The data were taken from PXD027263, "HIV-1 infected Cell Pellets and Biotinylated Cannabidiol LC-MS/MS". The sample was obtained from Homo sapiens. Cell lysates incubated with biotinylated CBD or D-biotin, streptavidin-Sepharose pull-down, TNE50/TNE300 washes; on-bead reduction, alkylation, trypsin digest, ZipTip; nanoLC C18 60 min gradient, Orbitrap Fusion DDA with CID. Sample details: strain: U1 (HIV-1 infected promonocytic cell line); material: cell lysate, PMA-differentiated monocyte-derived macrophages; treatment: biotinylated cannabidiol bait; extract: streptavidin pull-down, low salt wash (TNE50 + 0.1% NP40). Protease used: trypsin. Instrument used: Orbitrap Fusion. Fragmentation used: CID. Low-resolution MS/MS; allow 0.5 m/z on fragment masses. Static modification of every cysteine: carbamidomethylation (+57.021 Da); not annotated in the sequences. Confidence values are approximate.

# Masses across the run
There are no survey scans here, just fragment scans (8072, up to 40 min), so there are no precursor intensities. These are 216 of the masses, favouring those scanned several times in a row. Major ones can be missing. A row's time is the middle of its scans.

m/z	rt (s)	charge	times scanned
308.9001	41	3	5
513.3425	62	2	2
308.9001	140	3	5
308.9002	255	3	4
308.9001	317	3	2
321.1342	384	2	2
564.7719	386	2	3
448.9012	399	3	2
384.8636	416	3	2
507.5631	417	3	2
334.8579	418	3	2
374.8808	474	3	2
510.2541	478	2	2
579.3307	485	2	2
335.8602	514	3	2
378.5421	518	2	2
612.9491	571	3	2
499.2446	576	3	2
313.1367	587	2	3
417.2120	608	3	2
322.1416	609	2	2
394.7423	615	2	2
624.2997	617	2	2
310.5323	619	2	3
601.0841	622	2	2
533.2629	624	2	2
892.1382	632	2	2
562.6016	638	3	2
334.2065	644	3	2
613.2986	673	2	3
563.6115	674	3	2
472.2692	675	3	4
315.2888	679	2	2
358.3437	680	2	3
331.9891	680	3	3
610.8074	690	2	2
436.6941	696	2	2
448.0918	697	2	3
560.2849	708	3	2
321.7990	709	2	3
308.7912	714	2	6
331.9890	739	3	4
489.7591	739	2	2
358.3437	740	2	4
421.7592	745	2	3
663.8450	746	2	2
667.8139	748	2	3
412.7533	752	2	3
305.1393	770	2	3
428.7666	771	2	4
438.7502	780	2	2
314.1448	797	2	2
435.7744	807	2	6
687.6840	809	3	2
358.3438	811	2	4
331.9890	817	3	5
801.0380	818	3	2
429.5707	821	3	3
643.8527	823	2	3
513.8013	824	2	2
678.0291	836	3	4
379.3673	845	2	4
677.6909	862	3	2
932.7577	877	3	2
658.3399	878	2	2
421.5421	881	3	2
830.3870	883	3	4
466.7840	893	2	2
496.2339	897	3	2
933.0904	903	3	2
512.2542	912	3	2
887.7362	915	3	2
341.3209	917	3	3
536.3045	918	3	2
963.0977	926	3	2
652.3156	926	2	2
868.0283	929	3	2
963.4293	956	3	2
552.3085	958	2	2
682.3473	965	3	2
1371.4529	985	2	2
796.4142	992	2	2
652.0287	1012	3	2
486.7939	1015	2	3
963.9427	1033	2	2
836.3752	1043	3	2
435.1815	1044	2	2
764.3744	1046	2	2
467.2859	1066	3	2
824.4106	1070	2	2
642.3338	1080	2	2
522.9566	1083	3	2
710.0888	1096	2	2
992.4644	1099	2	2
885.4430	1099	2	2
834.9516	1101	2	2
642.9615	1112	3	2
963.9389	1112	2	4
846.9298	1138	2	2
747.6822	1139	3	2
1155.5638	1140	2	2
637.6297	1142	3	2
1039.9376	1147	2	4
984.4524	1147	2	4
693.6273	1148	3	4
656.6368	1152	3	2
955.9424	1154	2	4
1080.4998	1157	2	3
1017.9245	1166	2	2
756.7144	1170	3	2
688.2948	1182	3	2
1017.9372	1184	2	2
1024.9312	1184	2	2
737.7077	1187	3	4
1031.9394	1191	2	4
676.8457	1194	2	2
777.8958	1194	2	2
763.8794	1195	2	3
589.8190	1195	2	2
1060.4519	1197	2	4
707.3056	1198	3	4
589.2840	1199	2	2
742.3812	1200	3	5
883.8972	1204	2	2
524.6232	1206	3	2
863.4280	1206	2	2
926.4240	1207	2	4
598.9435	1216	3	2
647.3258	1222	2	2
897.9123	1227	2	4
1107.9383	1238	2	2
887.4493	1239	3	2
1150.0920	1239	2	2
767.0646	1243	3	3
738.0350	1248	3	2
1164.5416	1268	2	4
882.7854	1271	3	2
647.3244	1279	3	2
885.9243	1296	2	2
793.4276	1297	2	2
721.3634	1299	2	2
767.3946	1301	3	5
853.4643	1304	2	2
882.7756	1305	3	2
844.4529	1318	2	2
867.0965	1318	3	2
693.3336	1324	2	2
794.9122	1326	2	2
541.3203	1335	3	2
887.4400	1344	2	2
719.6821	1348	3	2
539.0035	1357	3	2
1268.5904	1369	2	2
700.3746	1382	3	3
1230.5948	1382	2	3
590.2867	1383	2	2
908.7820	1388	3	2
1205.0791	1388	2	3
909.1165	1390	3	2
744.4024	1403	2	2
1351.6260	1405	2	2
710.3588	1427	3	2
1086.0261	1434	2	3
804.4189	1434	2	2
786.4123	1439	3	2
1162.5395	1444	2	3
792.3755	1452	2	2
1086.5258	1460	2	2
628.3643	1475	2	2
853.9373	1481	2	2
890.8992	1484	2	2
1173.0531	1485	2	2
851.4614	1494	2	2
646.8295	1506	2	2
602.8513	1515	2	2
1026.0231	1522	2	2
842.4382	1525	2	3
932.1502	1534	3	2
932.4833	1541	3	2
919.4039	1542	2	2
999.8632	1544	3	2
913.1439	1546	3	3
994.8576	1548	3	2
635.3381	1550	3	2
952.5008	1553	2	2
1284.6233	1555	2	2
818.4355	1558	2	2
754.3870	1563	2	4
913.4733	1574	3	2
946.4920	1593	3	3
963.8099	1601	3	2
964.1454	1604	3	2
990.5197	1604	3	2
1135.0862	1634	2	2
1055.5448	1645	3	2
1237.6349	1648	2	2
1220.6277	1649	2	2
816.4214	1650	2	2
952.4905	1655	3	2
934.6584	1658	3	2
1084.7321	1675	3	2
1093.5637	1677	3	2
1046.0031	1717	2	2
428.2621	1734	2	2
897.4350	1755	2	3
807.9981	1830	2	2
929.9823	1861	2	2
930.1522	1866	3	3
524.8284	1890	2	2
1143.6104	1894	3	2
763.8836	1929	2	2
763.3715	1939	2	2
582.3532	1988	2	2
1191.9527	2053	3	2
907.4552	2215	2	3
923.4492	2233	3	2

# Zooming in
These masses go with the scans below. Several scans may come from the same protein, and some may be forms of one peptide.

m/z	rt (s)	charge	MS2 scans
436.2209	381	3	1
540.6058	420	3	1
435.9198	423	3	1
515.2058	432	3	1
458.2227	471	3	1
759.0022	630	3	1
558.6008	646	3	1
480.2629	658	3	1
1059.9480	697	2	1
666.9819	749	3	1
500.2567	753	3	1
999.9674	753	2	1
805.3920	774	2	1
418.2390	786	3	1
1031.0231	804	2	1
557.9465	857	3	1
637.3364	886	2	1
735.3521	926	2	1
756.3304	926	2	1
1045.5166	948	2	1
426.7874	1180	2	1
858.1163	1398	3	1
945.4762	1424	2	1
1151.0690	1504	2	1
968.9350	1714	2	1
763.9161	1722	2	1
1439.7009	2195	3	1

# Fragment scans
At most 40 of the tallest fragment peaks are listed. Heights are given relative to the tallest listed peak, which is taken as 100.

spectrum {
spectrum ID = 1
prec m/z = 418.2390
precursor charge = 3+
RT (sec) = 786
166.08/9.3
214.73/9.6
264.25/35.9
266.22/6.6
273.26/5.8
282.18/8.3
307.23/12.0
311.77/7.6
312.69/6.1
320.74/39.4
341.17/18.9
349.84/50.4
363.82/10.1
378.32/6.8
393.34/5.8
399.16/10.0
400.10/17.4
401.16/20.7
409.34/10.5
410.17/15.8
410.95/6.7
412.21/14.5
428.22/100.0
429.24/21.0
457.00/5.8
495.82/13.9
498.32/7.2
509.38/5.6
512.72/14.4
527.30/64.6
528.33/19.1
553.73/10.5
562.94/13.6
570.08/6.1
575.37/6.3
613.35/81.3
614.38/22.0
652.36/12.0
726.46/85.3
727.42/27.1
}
Labelled peaks: 341.17 (y3 +GHK); 428.22 (y4 +S); 527.30 (y5 +V); 264.25 (y5²⁺); 320.74 (y6²⁺ +I); 378.32 (y7²⁺ +D); 498.32 (b4); 613.35 (b5 +D); 307.23 (b5²⁺); 726.46 (b6 +I); 363.82 (b6²⁺); 457.00 (b8²⁺ +VS); 553.73 (b10²⁺ +GH); 266.22 (y2-H2O); 410.17 (y4-H2O); 509.38 (y5-H2O); 311.77 (y6-H2O²⁺); 412.21 (prec-H2O³⁺); 429.24 (y4 isotope); 528.33 (y5 isotope); 614.38 (b5 isotope); 727.42 (b6 isotope)
Best match: LRIDDIVSGHK (prob. 99%)
Protein: T-complex protein 1 subunit gamma (CCT3, P49368)

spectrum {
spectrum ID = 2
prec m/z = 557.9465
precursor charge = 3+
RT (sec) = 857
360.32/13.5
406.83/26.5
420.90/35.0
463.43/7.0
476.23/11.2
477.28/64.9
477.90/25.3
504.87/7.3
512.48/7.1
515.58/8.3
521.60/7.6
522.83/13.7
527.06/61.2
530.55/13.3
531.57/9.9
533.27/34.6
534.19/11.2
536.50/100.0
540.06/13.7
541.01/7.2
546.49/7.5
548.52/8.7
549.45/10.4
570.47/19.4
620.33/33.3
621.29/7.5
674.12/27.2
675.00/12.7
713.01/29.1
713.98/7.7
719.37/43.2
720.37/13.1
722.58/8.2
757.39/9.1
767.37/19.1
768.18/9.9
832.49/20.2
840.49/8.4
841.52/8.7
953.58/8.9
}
Labelled peaks: 476.23 (y4); 533.27 (y5 +G); 620.33 (y6 +S); 719.37 (y7 +V); 360.32 (y7²⁺); 832.49 (y8 +I); 840.49 (b7); 420.90 (b7²⁺); 953.58 (b8 +I); 477.28 (b8²⁺); 527.06 (b9²⁺ +V); 570.47 (b10²⁺ +S); 534.19 (y5 isotope); 621.29 (y6 isotope); 720.37 (y7 isotope)
Best match: FHPTM(ox)PLIVSGADDR (prob. 80%)
Protein: Coatomer subunit alpha (COPA, P53621), if the peptide is right

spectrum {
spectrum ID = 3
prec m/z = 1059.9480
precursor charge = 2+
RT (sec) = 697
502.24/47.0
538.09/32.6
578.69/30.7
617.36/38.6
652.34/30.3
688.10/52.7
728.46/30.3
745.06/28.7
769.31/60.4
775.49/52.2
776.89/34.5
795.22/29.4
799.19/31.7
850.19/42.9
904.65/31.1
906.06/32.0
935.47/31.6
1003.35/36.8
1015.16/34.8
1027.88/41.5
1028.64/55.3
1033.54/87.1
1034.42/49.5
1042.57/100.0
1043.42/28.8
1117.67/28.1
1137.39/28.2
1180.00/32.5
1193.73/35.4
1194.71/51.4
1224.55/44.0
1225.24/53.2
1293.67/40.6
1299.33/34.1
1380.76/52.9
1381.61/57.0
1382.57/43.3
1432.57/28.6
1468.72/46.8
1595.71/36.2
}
Labelled peaks: 502.24 (y4); 617.36 (y5 +D); 775.49 (y7 +SA); 904.65 (y8 +E); 1033.54 (y9 +E); 1293.67 (y11 +LM(ox)); 1380.76 (y12 +S); 1595.71 (y14 +QS); 652.34 (b6); 1034.42 (y9 isotope); 1381.61 (y12 isotope)
Best match: YSSADQSSLM(ox)EESADQAQR (prob. 99%)
Protein: Dynamin-2 (DNM2, P50570)

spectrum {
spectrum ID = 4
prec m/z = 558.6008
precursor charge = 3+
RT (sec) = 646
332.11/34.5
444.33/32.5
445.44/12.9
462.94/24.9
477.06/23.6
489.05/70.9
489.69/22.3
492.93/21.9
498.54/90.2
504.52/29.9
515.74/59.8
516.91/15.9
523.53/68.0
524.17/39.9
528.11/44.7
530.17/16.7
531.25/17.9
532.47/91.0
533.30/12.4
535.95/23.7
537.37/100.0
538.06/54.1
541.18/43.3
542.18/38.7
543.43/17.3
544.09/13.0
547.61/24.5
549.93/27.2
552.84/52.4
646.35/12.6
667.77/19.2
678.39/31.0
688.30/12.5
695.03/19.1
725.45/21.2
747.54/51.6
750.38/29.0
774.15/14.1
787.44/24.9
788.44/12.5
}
Labelled peaks: 750.38 (y6); 444.33 (y7²⁺ +H); 646.35 (y11²⁺); 695.03 (y12²⁺ +P); 515.74 (y13³⁺ +R); 688.30 (b6); 787.44 (b7 +V); 462.94 (b8²⁺ +H); 678.39 (b12²⁺); 498.54 (b13³⁺ +H); 552.84 (prec-H2O³⁺); 788.44 (b7 isotope)
Best match: ERPAYAVHGNM(ox)LHY (prob. 55%)
Protein: Coatomer subunit alpha (COPA, P53621), if the peptide is right

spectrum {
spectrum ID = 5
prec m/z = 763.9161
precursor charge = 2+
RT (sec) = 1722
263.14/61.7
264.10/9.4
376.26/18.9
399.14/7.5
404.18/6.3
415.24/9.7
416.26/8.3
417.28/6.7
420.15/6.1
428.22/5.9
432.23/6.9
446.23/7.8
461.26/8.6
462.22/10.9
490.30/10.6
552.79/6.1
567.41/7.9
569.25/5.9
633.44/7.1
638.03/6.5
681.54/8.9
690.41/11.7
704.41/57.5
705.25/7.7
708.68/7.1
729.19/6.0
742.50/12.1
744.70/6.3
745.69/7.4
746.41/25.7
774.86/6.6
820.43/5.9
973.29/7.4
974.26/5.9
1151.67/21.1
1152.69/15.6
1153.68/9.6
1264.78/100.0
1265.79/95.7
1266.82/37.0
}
Labelled peaks: 263.14 (y2 +PF); 376.26 (y3 +L); 704.41 (y6 +KTV); 1152.69 (y10); 462.22 (b5); 1151.67 (b11); 1264.78 (b12 +L); 681.54 (b13²⁺ +P); 690.41 (b7-H2O); 705.25 (y6 isotope); 1153.68 (y10 isotope); 1265.79 (b12 isotope)
Best match: IGFGSFVDKTVLPF (prob. 99%)
Protein: Integrin beta-2 (ITGB2, P05107) (or a close relative)

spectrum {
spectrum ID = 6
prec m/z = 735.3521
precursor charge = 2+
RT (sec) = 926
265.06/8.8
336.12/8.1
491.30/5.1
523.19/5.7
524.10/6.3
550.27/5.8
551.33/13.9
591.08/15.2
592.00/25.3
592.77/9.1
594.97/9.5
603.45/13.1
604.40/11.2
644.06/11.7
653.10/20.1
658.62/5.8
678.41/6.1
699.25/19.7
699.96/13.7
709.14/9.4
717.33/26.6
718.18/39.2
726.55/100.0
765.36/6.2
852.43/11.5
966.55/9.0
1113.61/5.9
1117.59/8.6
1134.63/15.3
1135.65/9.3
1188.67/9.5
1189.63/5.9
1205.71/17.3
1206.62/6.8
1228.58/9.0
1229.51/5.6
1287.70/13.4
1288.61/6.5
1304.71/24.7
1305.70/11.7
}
Labelled peaks: 265.06 (y2 +VM(ox)); 336.12 (y3 +A); 550.27 (y5 +DV); 678.41 (y6 +K); 765.36 (y7 +S); 852.43 (y8 +S); 966.55 (y9 +N); 1113.61 (y10 +F); 1228.58 (y11 +D); 1134.63 (b10); 1205.71 (b11 +A); 603.45 (b11²⁺); 1304.71 (b12 +V); 653.10 (b12²⁺); 1117.59 (b10-NH3); 1188.67 (b11-NH3); 1287.70 (b12-NH3); 726.55 (prec-H2O²⁺); 1135.65 (b10 isotope); 1189.63 (b11-NH3 isotope); 1206.62 (b11 isotope); 1229.51 (y11 isotope); 1288.61 (b12-NH3 isotope); 1305.70 (b12 isotope)
Best match: QLDFNSSKDVAVM(ox) (prob. 99%)
Protein: Coatomer subunit alpha (COPA, P53621)

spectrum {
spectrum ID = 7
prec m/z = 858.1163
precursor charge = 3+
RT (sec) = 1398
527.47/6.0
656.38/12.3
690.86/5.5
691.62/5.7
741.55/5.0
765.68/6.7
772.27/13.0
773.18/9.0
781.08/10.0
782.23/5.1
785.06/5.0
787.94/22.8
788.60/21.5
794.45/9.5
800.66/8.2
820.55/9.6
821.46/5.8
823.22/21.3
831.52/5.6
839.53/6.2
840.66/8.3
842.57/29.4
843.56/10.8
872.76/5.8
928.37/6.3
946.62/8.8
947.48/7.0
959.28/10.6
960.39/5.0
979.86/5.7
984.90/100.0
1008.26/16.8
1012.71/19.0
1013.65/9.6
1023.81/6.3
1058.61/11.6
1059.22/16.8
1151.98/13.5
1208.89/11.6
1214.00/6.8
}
Labelled peaks: 527.47 (y5); 656.38 (y6 +E); 842.57 (y7 +W); 1012.71 (y9 +GI); 765.68 (y13²⁺); 823.22 (y14²⁺ +D); 872.76 (y15²⁺ +V); 979.86 (y17²⁺ +TL); 1008.26 (y18²⁺ +G); 1058.61 (y19²⁺ +T); 1151.98 (y21²⁺ +GE); 1208.89 (y22²⁺ +N); 928.37 (b10); 781.08 (b15²⁺); 959.28 (b18²⁺ +GIW); 1023.81 (b19²⁺ +E); 1214.00 (b23²⁺); 843.56 (y7 isotope); 1013.65 (y9 isotope)
Best match: GVNGETGTLVDM(ox)KELGIWEPLAVK (prob. 99%)
Protein: T-complex protein 1 subunit gamma (CCT3, P49368)

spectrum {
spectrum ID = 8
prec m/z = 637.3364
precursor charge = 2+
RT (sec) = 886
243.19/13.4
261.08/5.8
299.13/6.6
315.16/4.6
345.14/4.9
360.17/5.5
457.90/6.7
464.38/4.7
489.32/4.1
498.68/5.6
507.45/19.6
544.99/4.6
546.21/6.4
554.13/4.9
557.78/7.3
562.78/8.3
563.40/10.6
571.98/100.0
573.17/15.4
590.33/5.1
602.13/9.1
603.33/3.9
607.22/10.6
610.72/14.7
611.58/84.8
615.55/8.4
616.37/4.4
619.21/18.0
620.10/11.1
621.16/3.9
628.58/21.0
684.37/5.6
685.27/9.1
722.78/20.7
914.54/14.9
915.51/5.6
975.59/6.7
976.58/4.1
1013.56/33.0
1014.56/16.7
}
Labelled peaks: 261.08 (y2 +EL); 360.17 (y3 +V); 489.32 (y4 +E); 590.33 (y5 +T); 975.59 (y8 +KQE); 544.99 (y9²⁺ +L); 299.13 (b3 +NAL); 684.37 (b6 +KQE); 914.54 (b8 +TE); 1013.56 (b9 +V); 507.45 (b9²⁺); 571.98 (b10²⁺ +E); 243.19 (y2-H2O); 628.58 (prec-H2O²⁺); 915.51 (b8 isotope); 976.58 (y8 isotope); 1014.56 (b9 isotope)
Best match: NALKQETEVEL (prob. 99%)
Protein: Ras-related protein Rab-7a (RAB7A, P51149)

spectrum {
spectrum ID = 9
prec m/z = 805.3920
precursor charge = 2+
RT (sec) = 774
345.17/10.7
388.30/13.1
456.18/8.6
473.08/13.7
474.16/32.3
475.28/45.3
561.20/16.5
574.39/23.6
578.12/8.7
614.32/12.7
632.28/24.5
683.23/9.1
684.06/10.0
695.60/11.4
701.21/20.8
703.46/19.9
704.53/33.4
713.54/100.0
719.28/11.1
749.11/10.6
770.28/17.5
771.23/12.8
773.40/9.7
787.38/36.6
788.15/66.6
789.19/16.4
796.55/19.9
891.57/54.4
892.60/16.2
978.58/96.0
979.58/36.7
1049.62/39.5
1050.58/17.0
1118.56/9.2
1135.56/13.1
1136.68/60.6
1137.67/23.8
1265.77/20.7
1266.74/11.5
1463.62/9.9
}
Labelled peaks: 388.30 (y4); 475.28 (y5 +S); 574.39 (y6 +V); 703.46 (y7 +E); 891.57 (y9 +ST); 978.58 (y10 +S); 1049.62 (y11 +A); 1136.68 (y12 +S); 1265.77 (y13 +E); 713.54 (y14²⁺ +C); 749.11 (y15²⁺ +A); 345.17 (b3 +LAC); 474.16 (b4 +E); 561.20 (b5 +S); 632.28 (b6 +A); 719.28 (b7 +S); 1135.56 (b11); 1463.62 (b15); 704.53 (y14-H2O²⁺); 456.18 (b4-H2O); 614.32 (b6-H2O); 701.21 (b7-H2O); 1118.56 (y12-H2O or b11-NH3); 796.55 (prec-H2O²⁺); 892.60 (y9 isotope); 979.58 (y10 isotope); 1050.58 (y11 isotope); 1137.67 (y12 isotope); 1266.74 (y13 isotope)
Best match: LACESASSTEVSGALK (prob. 99%)
Protein: Integrin alpha-M (ITGAM, P11215)

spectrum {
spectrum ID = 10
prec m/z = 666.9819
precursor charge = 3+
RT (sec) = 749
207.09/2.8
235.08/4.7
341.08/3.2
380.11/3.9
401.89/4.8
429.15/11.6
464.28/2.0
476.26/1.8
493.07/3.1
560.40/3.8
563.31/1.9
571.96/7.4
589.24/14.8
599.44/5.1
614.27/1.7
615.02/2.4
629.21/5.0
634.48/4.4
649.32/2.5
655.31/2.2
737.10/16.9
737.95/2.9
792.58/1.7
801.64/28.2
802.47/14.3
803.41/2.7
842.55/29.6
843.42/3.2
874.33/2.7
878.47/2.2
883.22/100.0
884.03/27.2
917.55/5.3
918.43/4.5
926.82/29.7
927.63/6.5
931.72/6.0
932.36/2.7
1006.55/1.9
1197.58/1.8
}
Labelled peaks: 464.28 (y4); 563.31 (y5 +V); 634.48 (y6 +A); 401.89 (y8²⁺ +PA); 917.55 (y9 +D); 571.96 (y11²⁺ +PK); 629.21 (y12²⁺ +N); 737.10 (y14²⁺ +ES); 801.64 (y15²⁺ +E); 883.22 (y16²⁺ +Y); 589.24 (y16³⁺); 235.08 (b2 +FS); 429.15 (b7²⁺); 1197.58 (b10 +PKD); 599.44 (b10²⁺); 380.11 (b3-H2O); 207.09 (a2); 926.82 (y17²⁺ or b17²⁺)
Best match: FSYEESNPKDPAAVTESK (prob. 99%)
Protein: Signal peptide peptidase (HM13, Q8TCT9)

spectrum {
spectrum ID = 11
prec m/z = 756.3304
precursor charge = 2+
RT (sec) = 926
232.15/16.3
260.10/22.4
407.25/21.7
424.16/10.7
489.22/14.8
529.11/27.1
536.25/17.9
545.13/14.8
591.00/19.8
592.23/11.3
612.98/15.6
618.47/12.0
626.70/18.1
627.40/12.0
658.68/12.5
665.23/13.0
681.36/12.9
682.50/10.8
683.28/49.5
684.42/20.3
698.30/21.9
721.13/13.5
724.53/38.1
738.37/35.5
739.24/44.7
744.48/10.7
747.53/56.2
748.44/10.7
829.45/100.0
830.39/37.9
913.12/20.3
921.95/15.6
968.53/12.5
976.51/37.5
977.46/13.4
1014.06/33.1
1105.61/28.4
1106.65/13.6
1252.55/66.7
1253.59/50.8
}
Labelled peaks: 489.22 (y4); 618.47 (y5 +E); 829.45 (y7 +PN); 976.51 (y8 +M(ox)); 1105.61 (y9 +E); 1252.55 (y10 +F); 260.10 (b2 +CV); 407.25 (b3 +F); 536.25 (b4 +E); 683.28 (b5 +M(ox)); 665.23 (b5-H2O); 232.15 (a2); 747.53 (prec-H2O²⁺); 684.42 (b5 isotope); 830.39 (y7 isotope); 977.46 (y8 isotope); 1106.65 (y9 isotope); 1253.59 (y10 isotope)
Best match: CVFEM(ox)PNENDKL (prob. 99%)
Protein: Vesicle-associated membrane protein-associated protein A (VAPA, Q9P0L0)

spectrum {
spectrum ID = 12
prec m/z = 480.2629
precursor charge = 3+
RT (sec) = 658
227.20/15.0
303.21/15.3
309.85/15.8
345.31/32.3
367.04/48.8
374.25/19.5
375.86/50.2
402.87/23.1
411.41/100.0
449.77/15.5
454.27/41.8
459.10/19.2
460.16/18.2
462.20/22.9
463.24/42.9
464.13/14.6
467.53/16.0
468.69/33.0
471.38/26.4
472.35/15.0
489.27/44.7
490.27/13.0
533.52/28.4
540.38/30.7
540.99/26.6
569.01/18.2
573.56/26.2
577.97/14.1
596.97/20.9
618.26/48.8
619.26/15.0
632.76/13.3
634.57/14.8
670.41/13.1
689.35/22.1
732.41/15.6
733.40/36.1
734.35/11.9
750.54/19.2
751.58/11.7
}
Labelled peaks: 303.21 (y2 +QR); 374.25 (y3 +A); 489.27 (y4 +D); 618.26 (y5 +E); 309.85 (y5²⁺); 689.35 (y6 +A); 345.31 (y6²⁺); 577.97 (y10²⁺); 634.57 (y11²⁺ +L); 750.54 (b7); 375.86 (b7²⁺); 411.41 (b8²⁺ +A); 533.52 (b10²⁺ +ED); 569.01 (b11²⁺ or y10-H2O²⁺); 490.27 (y4 isotope); 619.26 (y5 isotope); 751.58 (b7 isotope)
Best match: GNLRPVLAEDAQR (prob. 99%)
Protein: Integrin alpha-M (ITGAM, P11215)

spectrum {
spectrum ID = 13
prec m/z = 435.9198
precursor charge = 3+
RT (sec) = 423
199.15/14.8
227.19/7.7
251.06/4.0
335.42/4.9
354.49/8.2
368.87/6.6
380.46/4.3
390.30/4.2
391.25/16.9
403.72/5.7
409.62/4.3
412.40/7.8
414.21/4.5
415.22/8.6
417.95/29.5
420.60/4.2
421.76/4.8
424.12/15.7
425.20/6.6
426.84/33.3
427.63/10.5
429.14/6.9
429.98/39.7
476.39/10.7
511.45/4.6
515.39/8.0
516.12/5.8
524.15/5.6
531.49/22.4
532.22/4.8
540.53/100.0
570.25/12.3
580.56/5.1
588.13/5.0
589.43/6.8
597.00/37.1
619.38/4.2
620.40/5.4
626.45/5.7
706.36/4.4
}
Labelled peaks: 570.25 (y5); 354.49 (y6²⁺ +H); 476.39 (y8²⁺ +FP); 540.53 (y9²⁺ +K); 597.00 (y10²⁺ +L); 227.19 (b2 +IL); 368.87 (b6²⁺); 580.56 (b10²⁺); 531.49 (y9-H2O²⁺); 199.15 (a2); 429.98 (prec-H2O³⁺)
Best match: ILKFPHSAHQK (prob. 99%)
Protein: Large ribosomal subunit protein eL14 (RPL14, P50914)

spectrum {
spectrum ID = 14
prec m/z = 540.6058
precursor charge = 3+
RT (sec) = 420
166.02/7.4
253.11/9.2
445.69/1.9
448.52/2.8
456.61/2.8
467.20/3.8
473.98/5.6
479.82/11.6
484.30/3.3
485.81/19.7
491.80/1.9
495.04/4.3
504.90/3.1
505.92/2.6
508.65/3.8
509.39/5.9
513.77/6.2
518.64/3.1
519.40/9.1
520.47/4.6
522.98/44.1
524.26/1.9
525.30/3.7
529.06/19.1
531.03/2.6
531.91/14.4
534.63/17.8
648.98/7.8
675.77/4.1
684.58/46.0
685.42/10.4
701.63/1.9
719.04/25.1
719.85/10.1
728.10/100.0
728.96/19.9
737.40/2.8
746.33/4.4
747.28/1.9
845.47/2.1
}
Labelled peaks: 166.02 (y1 +F); 253.11 (y2 +S); 746.33 (y15²⁺); 522.98 (b5); 648.98 (b13²⁺); 684.58 (b14²⁺ +A); 728.10 (b15²⁺ +S); 485.81 (b15³⁺); 737.40 (y15-H2O²⁺); 845.47 (b8-H2O); 719.04 (b15-H2O²⁺); 534.63 (prec-H2O³⁺)
Best match: KVAHSDKPGSTSTASF (prob. 85%)
Protein: Vesicle-associated membrane protein-associated protein A (VAPA, Q9P0L0)

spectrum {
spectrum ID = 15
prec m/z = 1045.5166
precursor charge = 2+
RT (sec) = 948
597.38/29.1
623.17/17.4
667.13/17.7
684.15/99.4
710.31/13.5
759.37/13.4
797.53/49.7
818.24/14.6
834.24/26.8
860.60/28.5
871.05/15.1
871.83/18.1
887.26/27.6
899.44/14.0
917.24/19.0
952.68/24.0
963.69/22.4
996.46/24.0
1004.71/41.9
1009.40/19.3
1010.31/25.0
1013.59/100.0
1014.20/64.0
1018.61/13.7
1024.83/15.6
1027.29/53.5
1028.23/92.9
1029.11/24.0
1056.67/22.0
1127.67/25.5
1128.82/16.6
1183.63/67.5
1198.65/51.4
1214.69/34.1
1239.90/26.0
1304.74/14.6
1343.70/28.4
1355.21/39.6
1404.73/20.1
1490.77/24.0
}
Labelled peaks: 597.38 (y5); 797.53 (y7 +SI); 1056.67 (y9 +CV); 1127.67 (y10 +A); 1214.69 (y11 +S); 1343.70 (y12 +E); 1490.77 (y13 +M(ox)); 860.60 (y15²⁺ +TQ); 917.24 (y16²⁺ +L); 952.68 (y17²⁺ +A); 1128.82 (y10 isotope)
Best match: VSALTQM(ox)ESACVSIHEALK (prob. 99%)
Protein: Transmembrane emp24 domain-containing protein 7 (TMED7, Q9Y3B3) (or a close relative)

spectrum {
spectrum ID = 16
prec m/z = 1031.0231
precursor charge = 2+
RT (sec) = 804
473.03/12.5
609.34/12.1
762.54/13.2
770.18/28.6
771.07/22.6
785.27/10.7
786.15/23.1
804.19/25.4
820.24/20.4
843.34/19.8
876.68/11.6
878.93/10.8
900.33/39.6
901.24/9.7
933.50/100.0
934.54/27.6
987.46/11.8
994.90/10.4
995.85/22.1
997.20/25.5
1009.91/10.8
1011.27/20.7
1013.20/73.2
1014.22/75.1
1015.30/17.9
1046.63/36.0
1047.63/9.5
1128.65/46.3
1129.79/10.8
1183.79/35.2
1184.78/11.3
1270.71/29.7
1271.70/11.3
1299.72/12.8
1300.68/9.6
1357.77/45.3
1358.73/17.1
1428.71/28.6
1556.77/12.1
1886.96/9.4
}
Labelled peaks: 762.54 (y7); 876.68 (y8 +N); 933.50 (y9 +G); 1046.63 (y10 +I); 1183.79 (y11 +H); 1270.71 (y12 +S); 1357.77 (y13 +S); 1428.71 (y14 +A); 1556.77 (y15 +Q); 900.33 (y17²⁺ +LE); 1128.65 (b10); 1299.72 (b12 +GN); 1886.96 (b18); 770.18 (y15-H2O²⁺); 934.54 (y9 isotope); 1047.63 (y10 isotope); 1129.79 (b10 isotope); 1184.78 (y11 isotope); 1271.70 (y12 isotope); 1300.68 (b12 isotope); 1358.73 (y13 isotope)
Best match: YVLEQASSHIGNSTQATVR (prob. 99%)
Protein: Atlastin-3 (ATL3, Q6DD88)

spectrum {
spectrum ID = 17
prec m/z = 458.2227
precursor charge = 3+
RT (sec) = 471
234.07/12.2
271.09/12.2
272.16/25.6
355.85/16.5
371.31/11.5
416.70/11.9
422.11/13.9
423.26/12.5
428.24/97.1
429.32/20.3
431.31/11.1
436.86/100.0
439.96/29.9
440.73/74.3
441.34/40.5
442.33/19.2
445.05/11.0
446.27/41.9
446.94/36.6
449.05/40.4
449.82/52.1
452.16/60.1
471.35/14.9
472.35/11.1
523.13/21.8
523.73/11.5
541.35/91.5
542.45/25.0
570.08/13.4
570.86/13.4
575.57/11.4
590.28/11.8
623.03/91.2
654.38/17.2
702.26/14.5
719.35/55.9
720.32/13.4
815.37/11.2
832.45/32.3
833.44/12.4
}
Labelled peaks: 234.07 (y2 +SK); 371.31 (y3 +H); 428.24 (y4 +G); 541.35 (y5 +L); 654.38 (y6 +L); 623.03 (y11²⁺); 590.28 (b5); 719.35 (b6 +E); 832.45 (b7 +L); 416.70 (b7²⁺); 815.37 (b7-NH3); 452.16 (prec-H2O³⁺); 429.32 (y4 isotope); 542.45 (y5 isotope); 720.32 (b6 isotope); 833.44 (b7 isotope)
Best match: KGDECELLGHSK (prob. 99%)
Protein: Elongation factor Tu, mitochondrial (TUFM, P49411)

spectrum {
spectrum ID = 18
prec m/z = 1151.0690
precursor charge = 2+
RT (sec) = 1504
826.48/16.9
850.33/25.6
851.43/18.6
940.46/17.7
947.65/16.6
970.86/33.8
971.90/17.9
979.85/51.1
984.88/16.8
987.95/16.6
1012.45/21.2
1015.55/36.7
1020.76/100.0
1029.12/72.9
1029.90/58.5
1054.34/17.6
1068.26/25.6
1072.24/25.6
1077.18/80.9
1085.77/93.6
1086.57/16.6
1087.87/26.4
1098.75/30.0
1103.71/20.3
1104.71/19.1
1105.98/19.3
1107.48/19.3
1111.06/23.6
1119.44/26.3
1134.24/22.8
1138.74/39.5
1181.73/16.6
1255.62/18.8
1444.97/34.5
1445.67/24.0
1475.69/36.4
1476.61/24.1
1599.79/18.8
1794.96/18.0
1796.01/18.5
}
Labelled peaks: 826.48 (y8); 940.46 (y9 +N); 1103.71 (y10 +Y); 1794.96 (y16); 1107.48 (y20²⁺); 850.33 (b8); 1475.69 (b13); 1029.12 (b19²⁺); 1085.77 (b20²⁺ +L); 1476.61 (b13 isotope); 1796.01 (y16 isotope)
Best match: SGSKFPVFNM(ox)SYNPAENAVLL (prob. 99%)
Protein: Coatomer subunit alpha (COPA, P53621)

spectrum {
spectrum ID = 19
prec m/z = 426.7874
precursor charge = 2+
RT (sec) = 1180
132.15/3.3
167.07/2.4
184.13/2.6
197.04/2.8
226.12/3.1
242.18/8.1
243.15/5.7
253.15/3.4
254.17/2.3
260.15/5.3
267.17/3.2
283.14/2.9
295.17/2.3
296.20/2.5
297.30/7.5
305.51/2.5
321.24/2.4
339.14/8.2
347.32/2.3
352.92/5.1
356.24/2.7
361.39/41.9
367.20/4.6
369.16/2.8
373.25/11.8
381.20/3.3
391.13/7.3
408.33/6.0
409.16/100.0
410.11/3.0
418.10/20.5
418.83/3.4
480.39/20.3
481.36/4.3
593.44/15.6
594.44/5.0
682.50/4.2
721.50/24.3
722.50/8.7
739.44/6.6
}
Labelled peaks: 132.15 (y1 +L); 260.15 (y2 +Q); 373.25 (y3 +L); 254.17 (b2 +RP); 367.20 (b3 +L); 480.39 (b4 +I); 593.44 (b5 +L); 721.50 (b6 +Q); 361.39 (b6²⁺); 242.18 (y2-H2O); 356.24 (y3-NH3); 226.12 (a2); 339.14 (a3); 418.10 (prec-H2O²⁺); 481.36 (b4 isotope); 594.44 (b5 isotope); 722.50 (b6 isotope)
Best match: RPLILQL (prob. 98%)
Protein: Dynamin-2 (DNM2, P50570) (or a close relative)

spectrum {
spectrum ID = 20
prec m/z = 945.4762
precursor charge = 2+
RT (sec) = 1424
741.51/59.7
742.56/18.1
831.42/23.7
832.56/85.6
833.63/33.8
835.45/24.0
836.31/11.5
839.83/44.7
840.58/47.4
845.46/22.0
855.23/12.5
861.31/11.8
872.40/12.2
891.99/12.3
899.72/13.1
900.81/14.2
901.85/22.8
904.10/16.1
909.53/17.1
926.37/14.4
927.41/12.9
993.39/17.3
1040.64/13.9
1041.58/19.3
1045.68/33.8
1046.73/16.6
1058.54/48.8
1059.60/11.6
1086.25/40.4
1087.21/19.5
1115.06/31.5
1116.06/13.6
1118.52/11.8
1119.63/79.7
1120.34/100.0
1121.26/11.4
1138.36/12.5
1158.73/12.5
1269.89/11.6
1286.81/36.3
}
Labelled peaks: 832.56 (y7); 1045.68 (y9 +NV); 1158.73 (y10 +I); 1286.81 (y11 +Q); 845.46 (b8); 1058.54 (b10 +NV); 1041.58 (b10-NH3); 833.63 (y7 isotope); 1046.73 (y9 isotope); 1059.60 (b10 isotope)
Best match: GDCDGVQINVPITFQVK (prob. 90%)
Protein: Integrin beta-2 (ITGB2, P05107)

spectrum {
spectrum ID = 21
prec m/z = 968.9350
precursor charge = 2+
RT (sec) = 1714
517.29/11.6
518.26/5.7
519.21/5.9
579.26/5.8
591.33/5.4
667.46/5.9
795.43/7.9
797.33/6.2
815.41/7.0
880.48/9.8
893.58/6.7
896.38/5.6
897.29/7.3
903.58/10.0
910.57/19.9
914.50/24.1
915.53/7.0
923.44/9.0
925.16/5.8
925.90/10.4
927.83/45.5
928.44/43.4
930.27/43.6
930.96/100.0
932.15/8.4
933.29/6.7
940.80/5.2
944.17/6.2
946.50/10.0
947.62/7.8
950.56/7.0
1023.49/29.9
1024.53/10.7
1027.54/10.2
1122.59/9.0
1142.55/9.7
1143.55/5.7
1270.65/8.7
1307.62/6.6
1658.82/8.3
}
Labelled peaks: 667.46 (y5); 795.43 (y7 +GA); 910.57 (y8 +D); 1023.49 (y9 +L); 1122.59 (y10 +V); 1307.62 (y12 +NA); 815.41 (b9); 914.50 (b10 +V); 1027.54 (b11 +L); 1142.55 (b12 +D); 1270.65 (b14 +GA); 1658.82 (b17 +DCI); 797.33 (b9-H2O); 896.38 (b10-H2O); 915.53 (b10 isotope); 1024.53 (y9 isotope); 1143.55 (b12 isotope)
Best match: AEGSDVANAVLDGADCIM(ox)L (prob. 90%)
Protein: Pyruvate kinase PKM (PKM, P14618)

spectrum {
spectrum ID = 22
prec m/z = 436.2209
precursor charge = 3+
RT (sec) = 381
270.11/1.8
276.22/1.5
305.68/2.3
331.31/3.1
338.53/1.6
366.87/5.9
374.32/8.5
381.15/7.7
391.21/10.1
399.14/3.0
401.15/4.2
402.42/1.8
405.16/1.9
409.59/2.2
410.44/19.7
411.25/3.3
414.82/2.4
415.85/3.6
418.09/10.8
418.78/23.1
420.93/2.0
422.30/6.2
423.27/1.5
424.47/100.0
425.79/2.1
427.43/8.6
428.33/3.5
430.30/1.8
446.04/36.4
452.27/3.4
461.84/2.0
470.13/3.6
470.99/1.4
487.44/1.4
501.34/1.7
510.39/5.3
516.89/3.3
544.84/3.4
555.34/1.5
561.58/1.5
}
Labelled peaks: 331.31 (y6²⁺); 410.44 (y8²⁺ +SA); 510.39 (y10²⁺ +EA); 374.32 (y11³⁺ +T); 399.14 (b4-H2O); 446.04 (y9²⁺ or y4)
Best match: EGTEASASKGLEK (prob. 99%)
Protein: Signal peptide peptidase (HM13, Q8TCT9)

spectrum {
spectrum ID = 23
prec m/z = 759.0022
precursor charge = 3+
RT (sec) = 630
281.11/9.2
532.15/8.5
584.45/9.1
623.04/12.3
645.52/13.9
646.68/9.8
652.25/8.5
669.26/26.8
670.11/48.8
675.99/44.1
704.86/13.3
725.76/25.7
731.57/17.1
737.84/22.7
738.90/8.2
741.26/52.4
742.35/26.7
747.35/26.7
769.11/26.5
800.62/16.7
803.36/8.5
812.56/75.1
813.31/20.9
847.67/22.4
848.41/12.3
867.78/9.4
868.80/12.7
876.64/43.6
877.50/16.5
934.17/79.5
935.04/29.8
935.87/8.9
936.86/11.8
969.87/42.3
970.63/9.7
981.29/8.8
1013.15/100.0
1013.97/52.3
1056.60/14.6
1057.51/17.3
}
Labelled peaks: 669.26 (y11²⁺); 725.76 (y12²⁺ +L); 769.11 (y13²⁺ +S); 812.56 (y14²⁺ +S); 876.64 (y15²⁺ +Q); 934.17 (y16²⁺ +D); 623.04 (y16³⁺); 969.87 (y17²⁺ +A); 1013.15 (y18²⁺ +S); 675.99 (y18³⁺); 1056.60 (y19²⁺ +S); 704.86 (y19³⁺); 652.25 (b6)
Best match: YSSADQSSLM(ox)EESADQAQRR (prob. 90%)
Protein: Dynamin-2 (DNM2, P50570)

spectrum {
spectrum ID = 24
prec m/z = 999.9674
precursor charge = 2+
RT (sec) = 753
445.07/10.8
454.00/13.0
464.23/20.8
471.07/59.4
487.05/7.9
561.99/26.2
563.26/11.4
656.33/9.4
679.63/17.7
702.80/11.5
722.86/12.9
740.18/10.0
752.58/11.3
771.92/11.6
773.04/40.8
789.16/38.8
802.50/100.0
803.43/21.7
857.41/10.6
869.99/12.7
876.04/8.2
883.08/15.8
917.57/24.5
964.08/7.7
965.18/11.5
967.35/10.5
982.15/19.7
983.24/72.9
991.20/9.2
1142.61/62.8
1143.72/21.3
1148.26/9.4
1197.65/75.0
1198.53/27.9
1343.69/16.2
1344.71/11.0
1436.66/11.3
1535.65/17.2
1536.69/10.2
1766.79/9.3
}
Same neutral mass as scan 10, in a different charge state and at about the same time. Recurring here: that scan's b10, y4, y5, y9 and y16²⁺.
Labelled peaks: 464.23 (y4); 563.26 (y5 +V); 802.50 (y8 +PAA); 917.57 (y9 +D); 1142.61 (y11 +PK); 1343.69 (y13 +SN); 883.08 (y16²⁺ +YEE); 656.33 (b5); 857.41 (b7 +SN); 1197.65 (b10 +PKD); 1436.66 (b13 +PAA); 1535.65 (b14 +V); 991.20 (prec-H2O²⁺); 803.43 (y8 isotope); 1143.72 (y11 isotope); 1198.53 (b10 isotope); 1344.71 (y13 isotope); 1536.69 (b14 isotope)
Best match: FSYEESNPKDPAAVTESK (prob. 90%)
Protein: Signal peptide peptidase (HM13, Q8TCT9)

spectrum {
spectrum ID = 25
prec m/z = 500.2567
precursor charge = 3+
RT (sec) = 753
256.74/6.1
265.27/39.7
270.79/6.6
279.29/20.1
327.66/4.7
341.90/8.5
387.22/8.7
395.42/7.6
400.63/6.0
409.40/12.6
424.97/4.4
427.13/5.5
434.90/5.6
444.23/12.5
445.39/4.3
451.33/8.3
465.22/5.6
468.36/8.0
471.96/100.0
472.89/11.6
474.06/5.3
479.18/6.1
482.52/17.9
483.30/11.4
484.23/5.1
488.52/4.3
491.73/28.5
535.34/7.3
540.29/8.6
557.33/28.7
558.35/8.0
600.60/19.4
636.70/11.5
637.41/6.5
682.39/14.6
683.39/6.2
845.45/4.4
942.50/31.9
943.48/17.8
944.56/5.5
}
Labelled peaks: 535.34 (y5); 682.39 (y6 +F); 341.90 (y6²⁺); 845.45 (y7 +Y); 942.50 (y8 +P); 471.96 (y8²⁺); 444.23 (b4); 557.33 (b5 +I); 279.29 (b5²⁺); 327.66 (b6²⁺ +P); 409.40 (b7²⁺ +Y); 427.13 (b4-NH3); 540.29 (b5-NH3); 637.41 (b6-NH3); 445.39 (b4 isotope); 558.35 (b5 isotope); 683.39 (y6 isotope); 943.48 (y8 isotope)
Best match: SKNNIPYFETSAK (prob. 90%)
Protein: Ras-related protein Rab-7a (RAB7A, P51149)

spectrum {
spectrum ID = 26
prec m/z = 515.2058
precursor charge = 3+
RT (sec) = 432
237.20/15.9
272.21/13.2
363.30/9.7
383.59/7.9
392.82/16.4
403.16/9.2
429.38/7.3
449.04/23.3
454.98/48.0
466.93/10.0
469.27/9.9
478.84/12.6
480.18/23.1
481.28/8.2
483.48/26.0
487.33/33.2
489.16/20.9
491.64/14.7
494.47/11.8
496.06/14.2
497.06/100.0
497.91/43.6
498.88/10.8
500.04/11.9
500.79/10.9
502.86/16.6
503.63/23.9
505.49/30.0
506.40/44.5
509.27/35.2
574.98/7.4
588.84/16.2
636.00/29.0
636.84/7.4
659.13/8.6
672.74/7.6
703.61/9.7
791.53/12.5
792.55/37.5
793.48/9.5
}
Labelled peaks: 659.13 (y6); 363.30 (b6²⁺); 491.64 (b8²⁺ +CP); 588.84 (b10²⁺ +GH); 454.98 (b12³⁺ +AD); 672.74 (b12-H2O²⁺)
Best match: HYAHTDCPGHADY (prob. 99%)
Protein: Elongation factor Tu, mitochondrial (TUFM, P49411)

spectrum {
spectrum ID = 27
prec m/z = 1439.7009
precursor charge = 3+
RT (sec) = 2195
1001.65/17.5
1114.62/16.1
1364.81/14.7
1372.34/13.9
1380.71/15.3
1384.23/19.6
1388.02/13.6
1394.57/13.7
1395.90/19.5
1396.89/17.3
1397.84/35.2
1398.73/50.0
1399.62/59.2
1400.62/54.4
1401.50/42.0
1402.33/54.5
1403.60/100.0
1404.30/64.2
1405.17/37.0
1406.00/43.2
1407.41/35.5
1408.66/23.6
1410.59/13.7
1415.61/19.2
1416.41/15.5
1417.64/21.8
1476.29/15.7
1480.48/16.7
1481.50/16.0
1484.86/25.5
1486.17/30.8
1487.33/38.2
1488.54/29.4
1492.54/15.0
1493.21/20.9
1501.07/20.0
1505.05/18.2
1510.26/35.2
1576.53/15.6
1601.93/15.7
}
Labelled peaks: nothing assigned
Best match: unassigned

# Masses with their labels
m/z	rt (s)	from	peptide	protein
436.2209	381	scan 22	EGTEASASKGLEK	HM13
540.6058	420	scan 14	KVAHSDKPGSTSTASF	VAPA
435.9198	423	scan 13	ILKFPHSAHQK	RPL14
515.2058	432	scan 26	HYAHTDCPGHADY	TUFM
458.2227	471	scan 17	KGDECELLGHSK	TUFM
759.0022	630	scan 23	YSSADQSSLM(ox)EESADQAQRR	DNM2
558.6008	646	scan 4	ERPAYAVHGNM(ox)LHY (uncertain)	COPA, if the peptide is right
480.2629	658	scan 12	GNLRPVLAEDAQR	ITGAM
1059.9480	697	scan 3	YSSADQSSLM(ox)EESADQAQR	DNM2
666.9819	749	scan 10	FSYEESNPKDPAAVTESK	HM13
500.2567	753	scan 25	SKNNIPYFETSAK	RAB7A
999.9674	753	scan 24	FSYEESNPKDPAAVTESK	HM13
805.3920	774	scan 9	LACESASSTEVSGALK	ITGAM
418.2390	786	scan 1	LRIDDIVSGHK	CCT3
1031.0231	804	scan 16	YVLEQASSHIGNSTQATVR	ATL3
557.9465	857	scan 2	FHPTM(ox)PLIVSGADDR (uncertain)	COPA, if the peptide is right
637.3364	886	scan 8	NALKQETEVEL	RAB7A
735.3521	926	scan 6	QLDFNSSKDVAVM(ox)	COPA
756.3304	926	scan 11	CVFEM(ox)PNENDKL	VAPA
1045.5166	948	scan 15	VSALTQM(ox)ESACVSIHEALK	TMED7 (or a close relative)
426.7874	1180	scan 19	RPLILQL	DNM2 (or a close relative)
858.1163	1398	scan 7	GVNGETGTLVDM(ox)KELGIWEPLAVK	CCT3
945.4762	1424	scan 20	GDCDGVQINVPITFQVK	ITGB2
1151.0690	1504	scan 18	SGSKFPVFNM(ox)SYNPAENAVLL	COPA
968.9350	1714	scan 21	AEGSDVANAVLDGADCIM(ox)L	PKM
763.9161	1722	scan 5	IGFGSFVDKTVLPF	ITGB2 (or a close relative)
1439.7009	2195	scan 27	unlabelled	-

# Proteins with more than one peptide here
- Scans 1 and 7: 2 peptides of T-complex protein 1 subunit gamma (CCT3, P49368). These scans cover residues 479-502 and 517-527 of its 545 residues.
- Scans 3, 19 and 23: 3 peptides of Dynamin-2 (DNM2, P50570). These scans cover residues 67-73 and 700-719 of its 870 residues. 1 of the peptides could also come from a close relative.
- Scans 5 and 20: 2 peptides of Integrin beta-2 (ITGB2, P05107). These scans cover residues 166-179 and 398-414 of its 769 residues. 1 of the peptides could also come from a close relative.
- Scans 6 and 18: 2 peptides of Coatomer subunit alpha (COPA, P53621). These scans cover residues 343-355 and 359-379 of its 1224 residues. Scans 2 and 4 may belong here too.
- Scans 8 and 25: 2 peptides of Ras-related protein Rab-7a (RAB7A, P51149). These scans cover residues 145-157 and 172-182 of its 207 residues.
- Scans 9 and 12: 2 peptides of Integrin alpha-M (ITGAM, P11215). These scans cover residues 746-758 and 845-860 of its 1152 residues.
- Scans 10, 22 and 24: 2 peptides of Signal peptide peptidase (HM13, Q8TCT9). These scans cover residues 344-374 of its 377 residues.
- Scans 11 and 14: 2 peptides of Vesicle-associated membrane protein-associated protein A (VAPA, Q9P0L0). These scans cover residues 128-139 and 205-220 of its 249 residues.
- Scans 17 and 26: 2 peptides of Elongation factor Tu, mitochondrial (TUFM, P49411). These scans cover residues 124-136 and 289-300 of its 455 residues.